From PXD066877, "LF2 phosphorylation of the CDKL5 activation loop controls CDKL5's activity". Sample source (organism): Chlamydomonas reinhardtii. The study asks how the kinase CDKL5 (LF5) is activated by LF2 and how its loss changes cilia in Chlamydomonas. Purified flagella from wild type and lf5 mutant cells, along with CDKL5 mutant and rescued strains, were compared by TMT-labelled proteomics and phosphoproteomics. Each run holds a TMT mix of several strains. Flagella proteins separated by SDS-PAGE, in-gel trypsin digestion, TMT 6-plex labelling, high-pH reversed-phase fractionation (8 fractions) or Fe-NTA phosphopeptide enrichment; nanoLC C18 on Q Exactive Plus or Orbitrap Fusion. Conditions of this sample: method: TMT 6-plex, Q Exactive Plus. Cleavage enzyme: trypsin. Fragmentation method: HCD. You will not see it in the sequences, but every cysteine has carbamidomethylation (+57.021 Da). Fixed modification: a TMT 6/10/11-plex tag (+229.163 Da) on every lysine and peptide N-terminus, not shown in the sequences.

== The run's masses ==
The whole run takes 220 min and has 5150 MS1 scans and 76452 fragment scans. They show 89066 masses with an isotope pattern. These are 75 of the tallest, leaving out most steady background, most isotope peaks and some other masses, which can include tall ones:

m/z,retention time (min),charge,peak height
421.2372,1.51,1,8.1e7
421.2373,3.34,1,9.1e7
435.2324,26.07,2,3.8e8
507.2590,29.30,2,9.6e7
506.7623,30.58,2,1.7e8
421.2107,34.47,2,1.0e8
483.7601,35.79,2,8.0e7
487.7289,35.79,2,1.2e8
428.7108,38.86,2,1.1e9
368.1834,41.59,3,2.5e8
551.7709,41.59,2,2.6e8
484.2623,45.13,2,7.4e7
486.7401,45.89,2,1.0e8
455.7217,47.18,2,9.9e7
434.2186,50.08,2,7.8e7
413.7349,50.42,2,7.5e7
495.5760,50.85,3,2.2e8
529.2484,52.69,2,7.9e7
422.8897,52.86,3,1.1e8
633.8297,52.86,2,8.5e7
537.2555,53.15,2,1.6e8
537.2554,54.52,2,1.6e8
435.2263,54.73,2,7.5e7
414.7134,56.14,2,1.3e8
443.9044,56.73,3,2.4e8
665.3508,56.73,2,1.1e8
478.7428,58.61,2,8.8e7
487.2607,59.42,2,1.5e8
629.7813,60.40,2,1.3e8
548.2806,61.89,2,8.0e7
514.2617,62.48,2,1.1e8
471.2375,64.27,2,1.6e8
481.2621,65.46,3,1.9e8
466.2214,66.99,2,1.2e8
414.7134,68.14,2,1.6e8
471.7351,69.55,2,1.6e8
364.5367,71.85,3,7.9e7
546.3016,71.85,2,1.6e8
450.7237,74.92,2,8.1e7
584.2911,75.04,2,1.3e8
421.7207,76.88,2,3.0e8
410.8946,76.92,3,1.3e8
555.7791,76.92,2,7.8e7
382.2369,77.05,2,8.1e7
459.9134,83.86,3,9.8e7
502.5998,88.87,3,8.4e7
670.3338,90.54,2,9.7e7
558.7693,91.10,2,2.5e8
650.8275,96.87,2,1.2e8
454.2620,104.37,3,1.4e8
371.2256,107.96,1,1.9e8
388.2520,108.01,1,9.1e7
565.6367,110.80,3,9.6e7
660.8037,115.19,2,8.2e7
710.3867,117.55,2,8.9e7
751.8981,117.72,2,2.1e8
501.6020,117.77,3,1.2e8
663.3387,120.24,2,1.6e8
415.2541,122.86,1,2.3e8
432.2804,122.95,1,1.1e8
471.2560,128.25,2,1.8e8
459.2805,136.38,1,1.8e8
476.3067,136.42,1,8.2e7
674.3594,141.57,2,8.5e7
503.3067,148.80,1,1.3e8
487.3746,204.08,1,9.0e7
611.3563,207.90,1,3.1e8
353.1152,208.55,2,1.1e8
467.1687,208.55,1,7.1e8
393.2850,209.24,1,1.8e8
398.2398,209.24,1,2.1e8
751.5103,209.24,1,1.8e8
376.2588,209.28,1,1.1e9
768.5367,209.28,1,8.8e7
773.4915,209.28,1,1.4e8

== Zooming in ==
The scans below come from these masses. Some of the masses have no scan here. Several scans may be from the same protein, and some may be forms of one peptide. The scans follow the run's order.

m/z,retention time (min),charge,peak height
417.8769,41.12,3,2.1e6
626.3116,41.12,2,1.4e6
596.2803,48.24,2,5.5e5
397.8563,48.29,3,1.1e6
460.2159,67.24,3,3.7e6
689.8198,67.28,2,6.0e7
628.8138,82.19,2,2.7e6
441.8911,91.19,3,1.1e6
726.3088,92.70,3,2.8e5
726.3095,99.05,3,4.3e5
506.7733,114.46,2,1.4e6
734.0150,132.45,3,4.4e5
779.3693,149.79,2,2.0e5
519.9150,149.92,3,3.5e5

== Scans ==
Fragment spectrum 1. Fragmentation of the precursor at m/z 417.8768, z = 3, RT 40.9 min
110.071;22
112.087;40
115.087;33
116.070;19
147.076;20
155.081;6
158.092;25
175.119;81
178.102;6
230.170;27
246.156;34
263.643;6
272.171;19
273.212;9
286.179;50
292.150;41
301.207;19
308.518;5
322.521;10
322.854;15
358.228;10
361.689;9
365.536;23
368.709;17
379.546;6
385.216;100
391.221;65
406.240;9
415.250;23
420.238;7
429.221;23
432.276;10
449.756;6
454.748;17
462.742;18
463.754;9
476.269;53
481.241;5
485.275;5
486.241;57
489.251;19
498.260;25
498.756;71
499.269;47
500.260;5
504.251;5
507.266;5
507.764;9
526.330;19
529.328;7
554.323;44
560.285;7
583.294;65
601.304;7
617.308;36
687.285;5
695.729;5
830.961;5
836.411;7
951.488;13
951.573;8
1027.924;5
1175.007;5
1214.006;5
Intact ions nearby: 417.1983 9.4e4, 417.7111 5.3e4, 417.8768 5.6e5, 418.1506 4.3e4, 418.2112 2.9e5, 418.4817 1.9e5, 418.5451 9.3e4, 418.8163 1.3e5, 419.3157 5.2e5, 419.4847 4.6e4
Ranked matches:
* AGGRPGGGS[+79.9663]AR - high
Peak labels: 385.22 (parent-H3PO4 3+), 175.12 (y1), 583.29 (y7-H3PO4), 486.24 (y6-H3PO4), 286.18 (b4 2+), 554.32 (b4-NH3), 292.15 (y7-H3PO4 2+), 112.09 (R-NH3 immonium), 246.16 (y2), 230.17 (cleaved tag), 158.09 (y1-NH3), 429.22 (y5-H3PO4), 415.25 (b3), 301.21 (b1), 454.75 (b9-H3PO4 2+), 358.23 (b2), 273.21 (a1), 420.24 (b8 2+), 155.08 (int PG)

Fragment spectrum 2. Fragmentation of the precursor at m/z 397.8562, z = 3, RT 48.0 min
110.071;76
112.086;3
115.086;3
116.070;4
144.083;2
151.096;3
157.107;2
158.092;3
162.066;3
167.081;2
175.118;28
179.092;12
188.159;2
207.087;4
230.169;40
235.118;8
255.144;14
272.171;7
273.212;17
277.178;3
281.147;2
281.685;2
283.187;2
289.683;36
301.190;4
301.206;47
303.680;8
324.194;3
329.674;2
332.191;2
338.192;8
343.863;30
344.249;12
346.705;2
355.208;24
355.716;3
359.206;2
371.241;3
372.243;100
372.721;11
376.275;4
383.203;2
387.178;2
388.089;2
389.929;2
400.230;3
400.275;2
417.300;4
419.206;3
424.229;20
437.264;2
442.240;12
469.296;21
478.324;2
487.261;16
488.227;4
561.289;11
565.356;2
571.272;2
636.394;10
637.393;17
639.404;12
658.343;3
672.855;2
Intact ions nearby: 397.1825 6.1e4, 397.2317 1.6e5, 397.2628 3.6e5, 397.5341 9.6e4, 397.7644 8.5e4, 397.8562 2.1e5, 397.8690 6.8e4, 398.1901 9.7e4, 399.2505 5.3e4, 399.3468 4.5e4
Ranked matches:
* AAPHS[+79.9663]PM[+15.9949]R - fairly high
* AAPHS[+79.9663]M[+15.9949]PR - very low
The peaks leave doubt about the order of one residue pair.
Peak labels (top candidate): 372.24 (b2), 110.07 (H immonium), 301.21 (b1), 230.17 (cleaved tag), 175.12 (y1), 355.21 (y3-CH4SO), 469.30 (b3), 273.21 (a1), 344.25 (a2), 235.12 (int PH), 338.19 (b5-H3PO4 2+), 303.68 (b4 2+), 488.23 (y4-H3PO4), 158.09 (y1-NH3), 112.09 (R-NH3 immonium), 419.21 (y3), 387.18 (b5 2+), 157.11 (y1-H2O)

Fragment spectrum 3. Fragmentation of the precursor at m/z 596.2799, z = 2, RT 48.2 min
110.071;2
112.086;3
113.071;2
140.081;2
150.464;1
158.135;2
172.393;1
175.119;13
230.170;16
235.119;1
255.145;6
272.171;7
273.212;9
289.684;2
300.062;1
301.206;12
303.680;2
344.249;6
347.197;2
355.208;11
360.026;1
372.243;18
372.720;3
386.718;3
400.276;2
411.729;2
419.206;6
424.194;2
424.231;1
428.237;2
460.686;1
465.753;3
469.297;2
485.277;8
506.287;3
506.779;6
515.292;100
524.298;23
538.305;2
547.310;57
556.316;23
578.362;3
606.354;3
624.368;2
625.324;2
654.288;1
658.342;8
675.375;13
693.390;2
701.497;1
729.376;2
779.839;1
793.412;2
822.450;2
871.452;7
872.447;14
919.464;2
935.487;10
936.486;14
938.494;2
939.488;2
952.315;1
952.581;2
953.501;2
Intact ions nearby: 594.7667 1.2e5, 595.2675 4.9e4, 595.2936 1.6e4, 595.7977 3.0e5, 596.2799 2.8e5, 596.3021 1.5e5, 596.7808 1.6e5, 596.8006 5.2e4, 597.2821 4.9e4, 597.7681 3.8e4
The same neutral mass as scan 2, in a different charge state and at about the same time. Recurring here: that scan's b1, b2, b3, b4 2+, y1 and y3.
Ranked matches:
* AAPHS[+79.9663]PM[+15.9949]R - high
Peak labels: 372.24 (b2), 230.17 (cleaved tag), 175.12 (y1), 675.38 (b5-H3PO4), 301.21 (b1), 355.21 (y3-CH4SO), 273.21 (a1), 419.21 (y3), 344.25 (a2), 606.35 (b4), 578.36 (a4), 112.09 (R-NH3 immonium), 386.72 (b6-H3PO4 2+), 469.30 (b3), 110.07 (H immonium), 919.46 (b7-H3PO4), 303.68 (b4 2+)

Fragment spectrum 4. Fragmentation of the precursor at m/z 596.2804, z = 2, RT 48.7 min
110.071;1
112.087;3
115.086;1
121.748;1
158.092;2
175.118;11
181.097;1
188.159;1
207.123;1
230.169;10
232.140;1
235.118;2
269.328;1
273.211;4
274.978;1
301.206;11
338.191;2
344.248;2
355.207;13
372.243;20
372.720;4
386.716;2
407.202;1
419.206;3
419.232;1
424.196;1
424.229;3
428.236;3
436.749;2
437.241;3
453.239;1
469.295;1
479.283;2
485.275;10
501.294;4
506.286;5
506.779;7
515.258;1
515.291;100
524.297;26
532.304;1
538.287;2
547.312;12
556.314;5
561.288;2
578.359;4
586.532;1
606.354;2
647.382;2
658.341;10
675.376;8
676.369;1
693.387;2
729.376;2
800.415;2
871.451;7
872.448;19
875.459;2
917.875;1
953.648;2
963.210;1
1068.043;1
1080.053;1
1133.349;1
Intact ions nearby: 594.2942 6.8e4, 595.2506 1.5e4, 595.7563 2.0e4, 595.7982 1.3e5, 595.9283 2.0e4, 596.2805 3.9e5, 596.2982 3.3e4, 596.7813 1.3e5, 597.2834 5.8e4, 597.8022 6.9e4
Same neutral mass as scan 2, at another charge. The peaks in common include that scan's b1, b2, b3, y1 and y3.
Ranked matches:
* AAPHS[+79.9663]PM[+15.9949]R - high
Peak labels: 372.24 (b2), 355.21 (y3-CH4SO), 301.21 (b1), 175.12 (y1), 230.17 (cleaved tag), 675.38 (b5-H3PO4), 273.21 (a1), 578.36 (a4), 112.09 (R-NH3 immonium), 419.21 (y3), 606.35 (b4), 338.19 (b5-H3PO4 2+), 386.72 (b6-H3PO4 2+), 344.25 (a2), 158.09 (y1-NH3), 469.30 (b3), 110.07 (H immonium)

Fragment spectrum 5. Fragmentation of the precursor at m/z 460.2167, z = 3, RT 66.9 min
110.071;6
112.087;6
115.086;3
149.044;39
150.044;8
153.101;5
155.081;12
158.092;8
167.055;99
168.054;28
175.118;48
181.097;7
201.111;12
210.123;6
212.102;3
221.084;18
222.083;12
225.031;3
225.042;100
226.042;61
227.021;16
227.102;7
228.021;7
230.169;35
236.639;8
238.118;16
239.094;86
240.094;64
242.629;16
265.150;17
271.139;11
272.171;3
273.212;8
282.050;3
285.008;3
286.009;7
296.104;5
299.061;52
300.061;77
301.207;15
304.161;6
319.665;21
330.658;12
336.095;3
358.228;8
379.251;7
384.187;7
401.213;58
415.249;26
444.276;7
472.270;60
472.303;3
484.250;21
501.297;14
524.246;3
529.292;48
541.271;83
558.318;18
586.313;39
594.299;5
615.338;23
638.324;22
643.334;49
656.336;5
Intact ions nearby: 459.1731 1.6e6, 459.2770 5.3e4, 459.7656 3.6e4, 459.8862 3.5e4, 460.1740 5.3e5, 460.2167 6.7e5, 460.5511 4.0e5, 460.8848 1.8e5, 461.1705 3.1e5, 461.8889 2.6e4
Ranked matches:
* AGGGGGGPGT[+79.9663]PER - high
Peak labels: 541.27 (y5-H3PO4), 472.27 (b4), 401.21 (y3), 643.33 (b7), 175.12 (y1), 529.29 (b5), 586.31 (b6), 230.17 (cleaved tag), 415.25 (b3), 615.34 (a7), 638.32 (y6-H3PO4), 319.67 (y6-H3PO4 2+), 484.25 (y4-H3PO4), 558.32 (a6), 242.63 (y4-H3PO4 2+), 301.21 (b1), 501.30 (a5), 201.11 (y3 2+), 271.14 (y5-H3PO4 2+), 273.21 (a1), 358.23 (b2), 158.09 (y1-NH3), 384.19 (y3-NH3), 444.28 (a4), 112.09 (R-NH3 immonium), 304.16 (y2), 336.10 (int PGT[+79.9663]), 212.10 (int GGP)

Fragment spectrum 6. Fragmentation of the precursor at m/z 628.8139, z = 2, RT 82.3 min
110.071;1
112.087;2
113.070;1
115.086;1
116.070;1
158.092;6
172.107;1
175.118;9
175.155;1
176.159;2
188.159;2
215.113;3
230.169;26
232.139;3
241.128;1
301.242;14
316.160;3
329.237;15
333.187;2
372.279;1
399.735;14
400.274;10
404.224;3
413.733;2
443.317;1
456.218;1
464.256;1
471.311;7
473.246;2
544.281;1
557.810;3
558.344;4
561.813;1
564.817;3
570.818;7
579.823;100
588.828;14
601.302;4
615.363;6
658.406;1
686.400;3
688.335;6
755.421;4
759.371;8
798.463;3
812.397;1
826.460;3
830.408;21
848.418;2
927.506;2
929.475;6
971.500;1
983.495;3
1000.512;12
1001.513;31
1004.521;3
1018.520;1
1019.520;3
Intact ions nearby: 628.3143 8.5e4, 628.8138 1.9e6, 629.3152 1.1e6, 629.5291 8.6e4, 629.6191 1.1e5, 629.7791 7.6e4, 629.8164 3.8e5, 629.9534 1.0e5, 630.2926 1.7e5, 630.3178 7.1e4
Ranked matches:
* VAASGAS[+79.9663]ATGR - high
Peak labels: 579.82 (parent-H3PO4 2+), 230.17 (cleaved tag), 830.41 (y10-H3PO4), 329.24 (b1), 301.24 (a1), 400.27 (b2), 175.12 (y1), 759.37 (y9-H3PO4), 471.31 (b3), 688.34 (y8-H3PO4), 615.36 (b5), 158.09 (y1-NH3), 558.34 (b4), 755.42 (b7-H3PO4), 601.30 (y7-H3PO4), 404.22 (y4), 686.40 (b6), 826.46 (b8-H3PO4), 232.14 (y2), 215.11 (y2-NH3), 316.16 (y3-NH3), 927.51 (b9-H3PO4), 112.09 (R-NH3 immonium), 333.19 (y3), 473.25 (y5-H3PO4), 372.28 (a2), 443.32 (a3), 658.41 (a6), 544.28 (y6-H3PO4)

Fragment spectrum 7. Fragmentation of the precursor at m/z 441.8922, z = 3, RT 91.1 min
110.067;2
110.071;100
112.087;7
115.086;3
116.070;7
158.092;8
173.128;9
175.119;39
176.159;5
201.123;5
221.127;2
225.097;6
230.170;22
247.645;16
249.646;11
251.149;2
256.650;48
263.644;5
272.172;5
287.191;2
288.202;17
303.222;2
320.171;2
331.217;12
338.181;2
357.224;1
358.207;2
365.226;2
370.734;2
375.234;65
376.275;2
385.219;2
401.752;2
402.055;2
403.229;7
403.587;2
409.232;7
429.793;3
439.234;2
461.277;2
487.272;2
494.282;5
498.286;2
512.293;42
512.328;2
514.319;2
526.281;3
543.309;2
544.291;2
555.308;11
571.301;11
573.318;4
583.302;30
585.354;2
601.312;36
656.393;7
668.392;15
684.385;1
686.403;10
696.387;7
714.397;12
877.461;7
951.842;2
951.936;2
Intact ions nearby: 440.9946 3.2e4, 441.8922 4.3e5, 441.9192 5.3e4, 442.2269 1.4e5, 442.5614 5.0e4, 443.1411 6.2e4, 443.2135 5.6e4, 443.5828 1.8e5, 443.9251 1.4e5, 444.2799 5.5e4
Ranked matches:
* TSS[+79.9663]GGLHSIR - low
* TS[+79.9663]SGGLHSIR - low
The site of the modification is ambiguous.
Peak labels (top candidate): 110.07 (H immonium), 375.23 (y3), 256.65 (y4 2+), 512.29 (y4), 175.12 (y1), 601.31 (b5-H3PO4), 230.17 (cleaved tag), 288.20 (y2), 247.65 (y4-H2O 2+), 714.40 (b6-H3PO4), 331.22 (b1), 173.13 (int SI-CO), 158.09 (y1-NH3), 112.09 (R-NH3 immonium), 409.23 (parent-H3PO4 3+), 225.10 (int HS), 201.12 (int SI), 494.28 (y4-H2O), 358.21 (y3-NH3), 487.27 (b3-H3PO4), 338.18 (int LHS), 320.17 (int LHS-H2O), 303.22 (a1), 544.29 (b4-H3PO4), 251.15 (int LH), 357.22 (y3-H2O)

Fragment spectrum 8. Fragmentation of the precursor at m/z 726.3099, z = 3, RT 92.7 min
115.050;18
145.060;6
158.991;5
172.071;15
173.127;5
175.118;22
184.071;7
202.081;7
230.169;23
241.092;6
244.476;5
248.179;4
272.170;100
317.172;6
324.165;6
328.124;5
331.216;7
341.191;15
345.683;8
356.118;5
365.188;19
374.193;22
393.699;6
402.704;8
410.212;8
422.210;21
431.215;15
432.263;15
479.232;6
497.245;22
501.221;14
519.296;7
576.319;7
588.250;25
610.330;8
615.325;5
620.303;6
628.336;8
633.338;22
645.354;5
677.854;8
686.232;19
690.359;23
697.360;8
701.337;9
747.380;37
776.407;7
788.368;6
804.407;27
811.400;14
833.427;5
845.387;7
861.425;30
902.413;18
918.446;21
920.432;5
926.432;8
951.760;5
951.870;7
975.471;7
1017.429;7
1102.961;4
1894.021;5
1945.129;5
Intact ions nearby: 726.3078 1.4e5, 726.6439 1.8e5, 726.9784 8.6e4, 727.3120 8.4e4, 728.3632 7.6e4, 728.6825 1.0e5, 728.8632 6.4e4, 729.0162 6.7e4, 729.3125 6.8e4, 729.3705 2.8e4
Ranked matches:
* TTSGGGGGGGGSDGGSLSCS[+79.9663]PR - high
Peak labels: 272.17 (y2), 747.38 (b7), 861.43 (b9), 804.41 (b8), 588.25 (y5-H3PO4), 230.17 (cleaved tag), 690.36 (b6), 175.12 (y1), 633.34 (b5), 918.45 (b10), 686.23 (y5), 902.41 (y9-H3PO4), 115.05 (int GG), 432.26 (b2), 341.19 (y3-H3PO4), 172.07 (int GGG), 501.22 (y4-H3PO4), 701.34 (y6-H3PO4), 202.08 (int SGG), 1017.43 (y10-H3PO4), 576.32 (b4), 184.07 (int SGG-H2O), 845.39 (y8-H3PO4), 331.22 (b1), 776.41 (a8), 975.47 (b11), 519.30 (b3), 145.06 (int SG), 788.37 (y7-H3PO4), 833.43 (a9), 615.33 (b5-H2O)

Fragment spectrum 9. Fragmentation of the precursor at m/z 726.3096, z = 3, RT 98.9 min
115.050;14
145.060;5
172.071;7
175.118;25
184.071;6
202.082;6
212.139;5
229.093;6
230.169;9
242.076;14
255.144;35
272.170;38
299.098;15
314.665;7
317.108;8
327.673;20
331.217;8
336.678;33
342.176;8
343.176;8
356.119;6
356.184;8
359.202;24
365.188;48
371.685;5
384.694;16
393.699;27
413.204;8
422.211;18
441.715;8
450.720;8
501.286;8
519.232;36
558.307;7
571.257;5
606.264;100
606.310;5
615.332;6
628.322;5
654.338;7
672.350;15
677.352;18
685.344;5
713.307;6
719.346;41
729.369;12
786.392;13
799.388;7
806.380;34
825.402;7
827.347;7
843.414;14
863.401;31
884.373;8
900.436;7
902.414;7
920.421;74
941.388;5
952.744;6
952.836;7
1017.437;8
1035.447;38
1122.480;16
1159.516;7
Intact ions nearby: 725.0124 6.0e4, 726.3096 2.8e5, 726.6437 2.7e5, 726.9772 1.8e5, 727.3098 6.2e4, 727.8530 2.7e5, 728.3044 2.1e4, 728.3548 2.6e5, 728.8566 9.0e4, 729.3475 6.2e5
Same precursor as scan 8, but 6 min later. A modification may sit on another residue here, which would move the fragments between the two sites. Recurring here: that scan's b1, y1 and y2.
Ranked matches:
* TT[+79.9663]SGGGGGGGGSDGGSLSCSPR - low
* TTS[+79.9663]GGGGGGGGSDGGSLSCSPR - low
The site of the modification is ambiguous.
Peak labels (top candidate): 606.26 (y5), 920.42 (y9), 719.35 (y6), 272.17 (y2), 1035.45 (y10), 519.23 (y4), 255.14 (y2-NH3), 806.38 (y7), 863.40 (y8), 175.12 (y1), 359.20 (y3), 1122.48 (y11), 672.35 (b6-H3PO4), 115.05 (int GG), 843.41 (b9-H3PO4), 786.39 (b8-H3PO4), 729.37 (b7-H3PO4), 230.17 (cleaved tag), 331.22 (b1), 317.11 (int GGSD), 501.29 (b3-H3PO4), 1017.44 (y10-H2O), 884.37 (b8), 342.18 (y3-NH3), 900.44 (b10-H3PO4), 1159.52 (b13-H3PO4), 902.41 (y9-H2O), 827.35 (b7), 172.07 (int GGG), 558.31 (b4-H3PO4), 184.07 (int SGG-H2O), 713.31 (b5), 615.33 (b5-H3PO4), 202.08 (int SGG), 229.09 (int GGGG), 941.39 (b9), 145.06 (int SG)

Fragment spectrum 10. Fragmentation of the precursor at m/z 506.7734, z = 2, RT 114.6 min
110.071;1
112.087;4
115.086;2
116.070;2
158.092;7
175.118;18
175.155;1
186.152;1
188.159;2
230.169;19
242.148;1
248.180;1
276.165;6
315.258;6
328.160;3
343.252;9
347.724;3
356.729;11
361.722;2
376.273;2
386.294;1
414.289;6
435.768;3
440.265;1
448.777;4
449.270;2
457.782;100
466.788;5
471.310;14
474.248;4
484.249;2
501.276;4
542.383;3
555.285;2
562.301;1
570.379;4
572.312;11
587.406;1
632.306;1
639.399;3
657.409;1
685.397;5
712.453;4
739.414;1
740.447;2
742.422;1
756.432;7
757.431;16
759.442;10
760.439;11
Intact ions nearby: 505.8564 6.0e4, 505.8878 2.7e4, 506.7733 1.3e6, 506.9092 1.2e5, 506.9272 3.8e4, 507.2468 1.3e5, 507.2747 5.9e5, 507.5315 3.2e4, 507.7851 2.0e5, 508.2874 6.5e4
Ranked matches:
* LAGVS[+79.9663]TR - medium
* LAGVST[+79.9663]R - very low
The site of the modification is ambiguous.
Peak labels (top candidate): 457.78 (parent-H3PO4 2+), 230.17 (cleaved tag), 175.12 (y1), 471.31 (b3), 572.31 (y6-H3PO4), 343.25 (b1), 158.09 (y1-NH3), 276.17 (y2), 414.29 (b2), 315.26 (a1), 501.28 (y5-H3PO4), 570.38 (b4), 112.09 (R-NH3 immonium), 639.40 (b5-H3PO4), 542.38 (a4), 740.45 (b6-H3PO4), 386.29 (a2)

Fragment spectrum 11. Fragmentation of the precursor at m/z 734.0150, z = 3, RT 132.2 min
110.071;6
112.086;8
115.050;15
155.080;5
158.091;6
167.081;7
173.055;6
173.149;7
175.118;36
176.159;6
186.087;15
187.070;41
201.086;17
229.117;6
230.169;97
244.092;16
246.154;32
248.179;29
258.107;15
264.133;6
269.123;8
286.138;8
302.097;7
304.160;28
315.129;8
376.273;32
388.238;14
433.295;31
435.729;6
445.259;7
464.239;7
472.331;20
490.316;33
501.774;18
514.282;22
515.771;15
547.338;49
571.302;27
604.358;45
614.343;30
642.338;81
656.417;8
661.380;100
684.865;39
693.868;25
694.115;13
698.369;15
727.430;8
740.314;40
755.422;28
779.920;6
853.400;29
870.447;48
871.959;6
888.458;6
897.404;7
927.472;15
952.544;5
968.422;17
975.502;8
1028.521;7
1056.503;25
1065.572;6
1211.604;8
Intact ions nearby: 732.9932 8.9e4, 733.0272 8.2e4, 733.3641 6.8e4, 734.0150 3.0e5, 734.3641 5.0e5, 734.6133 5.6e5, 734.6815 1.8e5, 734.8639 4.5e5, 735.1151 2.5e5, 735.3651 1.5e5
Ranked matches:
* SAGS[+79.9663]GALDGEAGGEAGGGGGK - high
Peak labels: 661.38 (y6), 230.17 (cleaved tag), 642.34 (b6-H3PO4), 547.34 (y4), 870.45 (b8-H3PO4), 604.36 (y5), 187.07 (int GE), 740.31 (b6), 490.32 (y3), 376.27 (y1), 433.30 (y2), 853.40 (b7), 755.42 (b7-H3PO4), 571.30 (b5-H3PO4), 1056.50 (b10-H3PO4), 514.28 (b4-H3PO4), 968.42 (b8), 201.09 (int EA), 244.09 (int GGE), 186.09 (int AGG), 927.47 (b9-H3PO4), 258.11 (int GEA), 115.05 (int GG), 388.24 (b2), 286.14 (int LDG), 975.50 (y10), 315.13 (int GEAG), 445.26 (b3), 1028.52 (y11-H2O), 302.10 (int DGE), 173.06 (int DG), 229.12 (int LD)

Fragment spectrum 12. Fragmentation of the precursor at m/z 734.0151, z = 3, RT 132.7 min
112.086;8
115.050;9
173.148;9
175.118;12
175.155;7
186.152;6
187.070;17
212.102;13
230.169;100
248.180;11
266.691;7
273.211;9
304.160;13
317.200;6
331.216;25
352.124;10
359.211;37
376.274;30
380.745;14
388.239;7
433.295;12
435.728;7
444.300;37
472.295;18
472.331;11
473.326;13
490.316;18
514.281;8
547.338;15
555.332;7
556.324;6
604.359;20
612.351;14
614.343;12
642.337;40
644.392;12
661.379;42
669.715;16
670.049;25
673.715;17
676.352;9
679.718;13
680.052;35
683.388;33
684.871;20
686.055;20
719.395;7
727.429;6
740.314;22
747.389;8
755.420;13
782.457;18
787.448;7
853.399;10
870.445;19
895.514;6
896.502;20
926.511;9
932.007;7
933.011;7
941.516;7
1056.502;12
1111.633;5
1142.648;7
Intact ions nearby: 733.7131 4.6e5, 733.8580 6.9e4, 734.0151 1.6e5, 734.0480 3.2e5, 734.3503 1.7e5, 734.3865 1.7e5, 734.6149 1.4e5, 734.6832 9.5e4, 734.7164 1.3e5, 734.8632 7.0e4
Same precursor as scan 11. The peaks in common include scan 11's b6, b7, y1, y2, y3, y4, y5 and y6.
Ranked matches:
* SAGS[+79.9663]GALDGEAGGEAGGGGGK - high
Peak labels: 230.17 (cleaved tag), 661.38 (y6), 642.34 (b6-H3PO4), 376.27 (y1), 740.31 (b6), 604.36 (y5), 870.45 (b8-H3PO4), 490.32 (y3), 547.34 (y4), 755.42 (b7-H3PO4), 433.30 (y2), 1056.50 (b10-H3PO4), 853.40 (b7), 514.28 (b4-H3PO4), 388.24 (b2), 317.20 (b1)

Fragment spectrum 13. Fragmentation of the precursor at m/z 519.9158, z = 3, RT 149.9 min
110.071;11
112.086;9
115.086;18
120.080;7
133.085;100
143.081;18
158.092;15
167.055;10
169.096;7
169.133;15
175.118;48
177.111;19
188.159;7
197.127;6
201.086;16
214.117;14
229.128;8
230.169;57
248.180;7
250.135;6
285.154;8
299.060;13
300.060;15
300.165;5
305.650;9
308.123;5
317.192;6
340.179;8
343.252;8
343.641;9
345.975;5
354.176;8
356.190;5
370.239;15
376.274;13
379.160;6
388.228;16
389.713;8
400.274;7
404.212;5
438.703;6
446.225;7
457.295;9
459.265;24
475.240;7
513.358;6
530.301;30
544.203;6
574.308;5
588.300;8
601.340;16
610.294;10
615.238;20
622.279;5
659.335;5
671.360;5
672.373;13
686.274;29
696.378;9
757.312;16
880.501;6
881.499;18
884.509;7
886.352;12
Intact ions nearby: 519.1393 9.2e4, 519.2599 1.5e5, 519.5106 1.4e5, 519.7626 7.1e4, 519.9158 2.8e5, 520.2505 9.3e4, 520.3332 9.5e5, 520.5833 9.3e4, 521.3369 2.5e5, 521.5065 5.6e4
Ranked matches:
* S[+79.9663]M[+15.9949]AAAEAAAAAAAR - high
Peak labels: 230.17 (cleaved tag), 175.12 (y1), 530.30 (y6), 686.27 (b4), 459.27 (y5), 615.24 (b3), 388.23 (y4), 601.34 (y7), 757.31 (b5), 158.09 (y1-NH3), 214.12 (int AAA), 672.37 (y8), 886.35 (b6), 112.09 (R-NH3 immonium), 285.15 (int AAAA), 588.30 (b4-H3PO4), 229.13 (y2-NH3), 446.23 (b2-H3PO4), 544.20 (b2), 317.19 (y3), 659.34 (b5-H3PO4), 622.28 (b4-CH4SO), 300.17 (y3-NH3)

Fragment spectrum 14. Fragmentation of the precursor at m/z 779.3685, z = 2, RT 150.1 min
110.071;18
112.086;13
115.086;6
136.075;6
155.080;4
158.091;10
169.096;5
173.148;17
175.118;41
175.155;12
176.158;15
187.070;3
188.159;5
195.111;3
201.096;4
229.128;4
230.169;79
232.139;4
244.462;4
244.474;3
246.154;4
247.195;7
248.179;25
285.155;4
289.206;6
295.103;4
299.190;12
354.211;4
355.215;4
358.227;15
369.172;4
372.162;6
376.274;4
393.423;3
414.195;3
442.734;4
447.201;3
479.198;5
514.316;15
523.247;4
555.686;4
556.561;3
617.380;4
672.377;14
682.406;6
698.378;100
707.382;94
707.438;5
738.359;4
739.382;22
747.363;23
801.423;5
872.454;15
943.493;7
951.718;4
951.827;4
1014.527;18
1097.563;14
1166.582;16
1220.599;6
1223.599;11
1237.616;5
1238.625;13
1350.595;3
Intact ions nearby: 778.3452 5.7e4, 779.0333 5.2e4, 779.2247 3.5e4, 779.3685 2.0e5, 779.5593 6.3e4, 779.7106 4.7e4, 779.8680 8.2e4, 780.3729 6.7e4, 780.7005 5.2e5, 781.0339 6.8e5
Ranked matches:
* S[+79.9663]M[+15.9949]AAAEAAAAAAAR - high
Peak labels: 230.17 (cleaved tag), 175.12 (y1), 747.36 (parent-CH4SO 2+), 1014.53 (y12), 872.45 (y10), 672.38 (y8), 1097.56 (y13-CH4SO), 112.09 (R-NH3 immonium), 158.09 (y1-NH3), 943.49 (y11), 801.42 (y9), 369.17 (a1), 246.15 (y2), 229.13 (y2-NH3)

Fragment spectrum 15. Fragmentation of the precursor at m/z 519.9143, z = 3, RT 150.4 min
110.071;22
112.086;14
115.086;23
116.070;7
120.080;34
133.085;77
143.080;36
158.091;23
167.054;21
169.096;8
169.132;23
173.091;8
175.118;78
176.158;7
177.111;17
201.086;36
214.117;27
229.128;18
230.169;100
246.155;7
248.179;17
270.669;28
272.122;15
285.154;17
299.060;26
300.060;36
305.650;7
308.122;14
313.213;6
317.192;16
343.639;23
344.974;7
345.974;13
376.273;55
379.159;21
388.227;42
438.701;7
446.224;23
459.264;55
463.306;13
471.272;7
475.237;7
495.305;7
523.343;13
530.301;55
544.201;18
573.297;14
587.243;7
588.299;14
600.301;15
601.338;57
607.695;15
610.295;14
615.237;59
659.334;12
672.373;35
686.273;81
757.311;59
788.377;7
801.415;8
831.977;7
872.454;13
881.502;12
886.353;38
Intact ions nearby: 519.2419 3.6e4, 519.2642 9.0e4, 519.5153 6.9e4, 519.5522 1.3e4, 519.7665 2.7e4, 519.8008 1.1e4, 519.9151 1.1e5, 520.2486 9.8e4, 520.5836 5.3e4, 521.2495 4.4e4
Same neutral mass as scan 14, at another charge and at about the same time. Shared peaks include scan 14's y1, y2, y8, y9 and y10.
Ranked matches:
* S[+79.9663]M[+15.9949]AAAEAAAAAAAR - high
Peak labels: 230.17 (cleaved tag), 686.27 (b4), 175.12 (y1), 757.31 (b5), 615.24 (b3), 601.34 (y7), 459.26 (y5), 530.30 (y6), 388.23 (y4), 886.35 (b6), 201.09 (int AE), 143.08 (int AA), 672.37 (y8), 214.12 (int AAA), 115.09 (int AA-CO), 446.22 (b2-H3PO4), 158.09 (y1-NH3), 544.20 (b2), 229.13 (y2-NH3), 285.15 (int AAAA), 317.19 (y3), 272.12 (int AAE), 112.09 (R-NH3 immonium), 588.30 (b4-H3PO4), 872.45 (y10), 659.33 (b5-H3PO4), 801.42 (y9), 173.09 (int AE-CO), 246.16 (y2), 587.24 (a3), 788.38 (b6-H3PO4)

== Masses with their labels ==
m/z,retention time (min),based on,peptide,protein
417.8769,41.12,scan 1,AGGRPGGGS[+79.9663]AR,Uncharacterized protein (A0A2K3DH78)
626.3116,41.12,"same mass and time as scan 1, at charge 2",AGGRPGGGS[+79.9663]AR,Uncharacterized protein (A0A2K3DH78)
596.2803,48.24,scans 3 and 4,AAPHS[+79.9663]PM[+15.9949]R,Uncharacterized protein (A0A2K3DH78)
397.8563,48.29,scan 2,AAPHS[+79.9663]PM[+15.9949]R,Uncharacterized protein (A0A2K3DH78)
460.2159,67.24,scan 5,AGGGGGGPGT[+79.9663]PER,Uncharacterized protein (A0A2K3CYM6)
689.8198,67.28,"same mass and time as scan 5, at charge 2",AGGGGGGPGT[+79.9663]PER,Uncharacterized protein (A0A2K3CYM6)
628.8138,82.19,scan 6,VAASGAS[+79.9663]ATGR,Uncharacterized protein (A0A2K3DH78)
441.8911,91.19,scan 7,TSS[+79.9663]GGLHSIR (site uncertain),Uncharacterized protein (A0A2K3DH78)
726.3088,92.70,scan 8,TTSGGGGGGGGSDGGSLSCS[+79.9663]PR,Uncharacterized protein (A0A2K3DH78)
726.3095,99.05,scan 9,TT[+79.9663]SGGGGGGGGSDGGSLSCSPR (site uncertain),Uncharacterized protein (A0A2K3DH78)
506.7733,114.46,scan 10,LAGVS[+79.9663]TR (site uncertain),Uncharacterized protein (A0A2K3CYM6)
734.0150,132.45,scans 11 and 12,SAGS[+79.9663]GALDGEAGGEAGGGGGK,Uncharacterized protein (A0A2K3CYM6)
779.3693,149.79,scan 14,S[+79.9663]M[+15.9949]AAAEAAAAAAAR,Uncharacterized protein (A0A2K3CYM6)
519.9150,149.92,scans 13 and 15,S[+79.9663]M[+15.9949]AAAEAAAAAAAR,Uncharacterized protein (A0A2K3CYM6)

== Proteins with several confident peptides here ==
- Scans 1, 2, 3, 4, 6, 7, 8 and 9: 5 peptides of Uncharacterized protein (CHLRE_08g371000v5, A0A2K3DH78). These scans cover residues 336-343, 346-367, 413-433 and 439-449 of its 1320 residues.
- Scans 5, 10, 11, 12, 13, 14 and 15: 4 peptides of Uncharacterized protein (CHLRE_14g630200v5, A0A2K3CYM6). These scans cover residues 156-189, 199-205 and 338-351 of its 649 residues.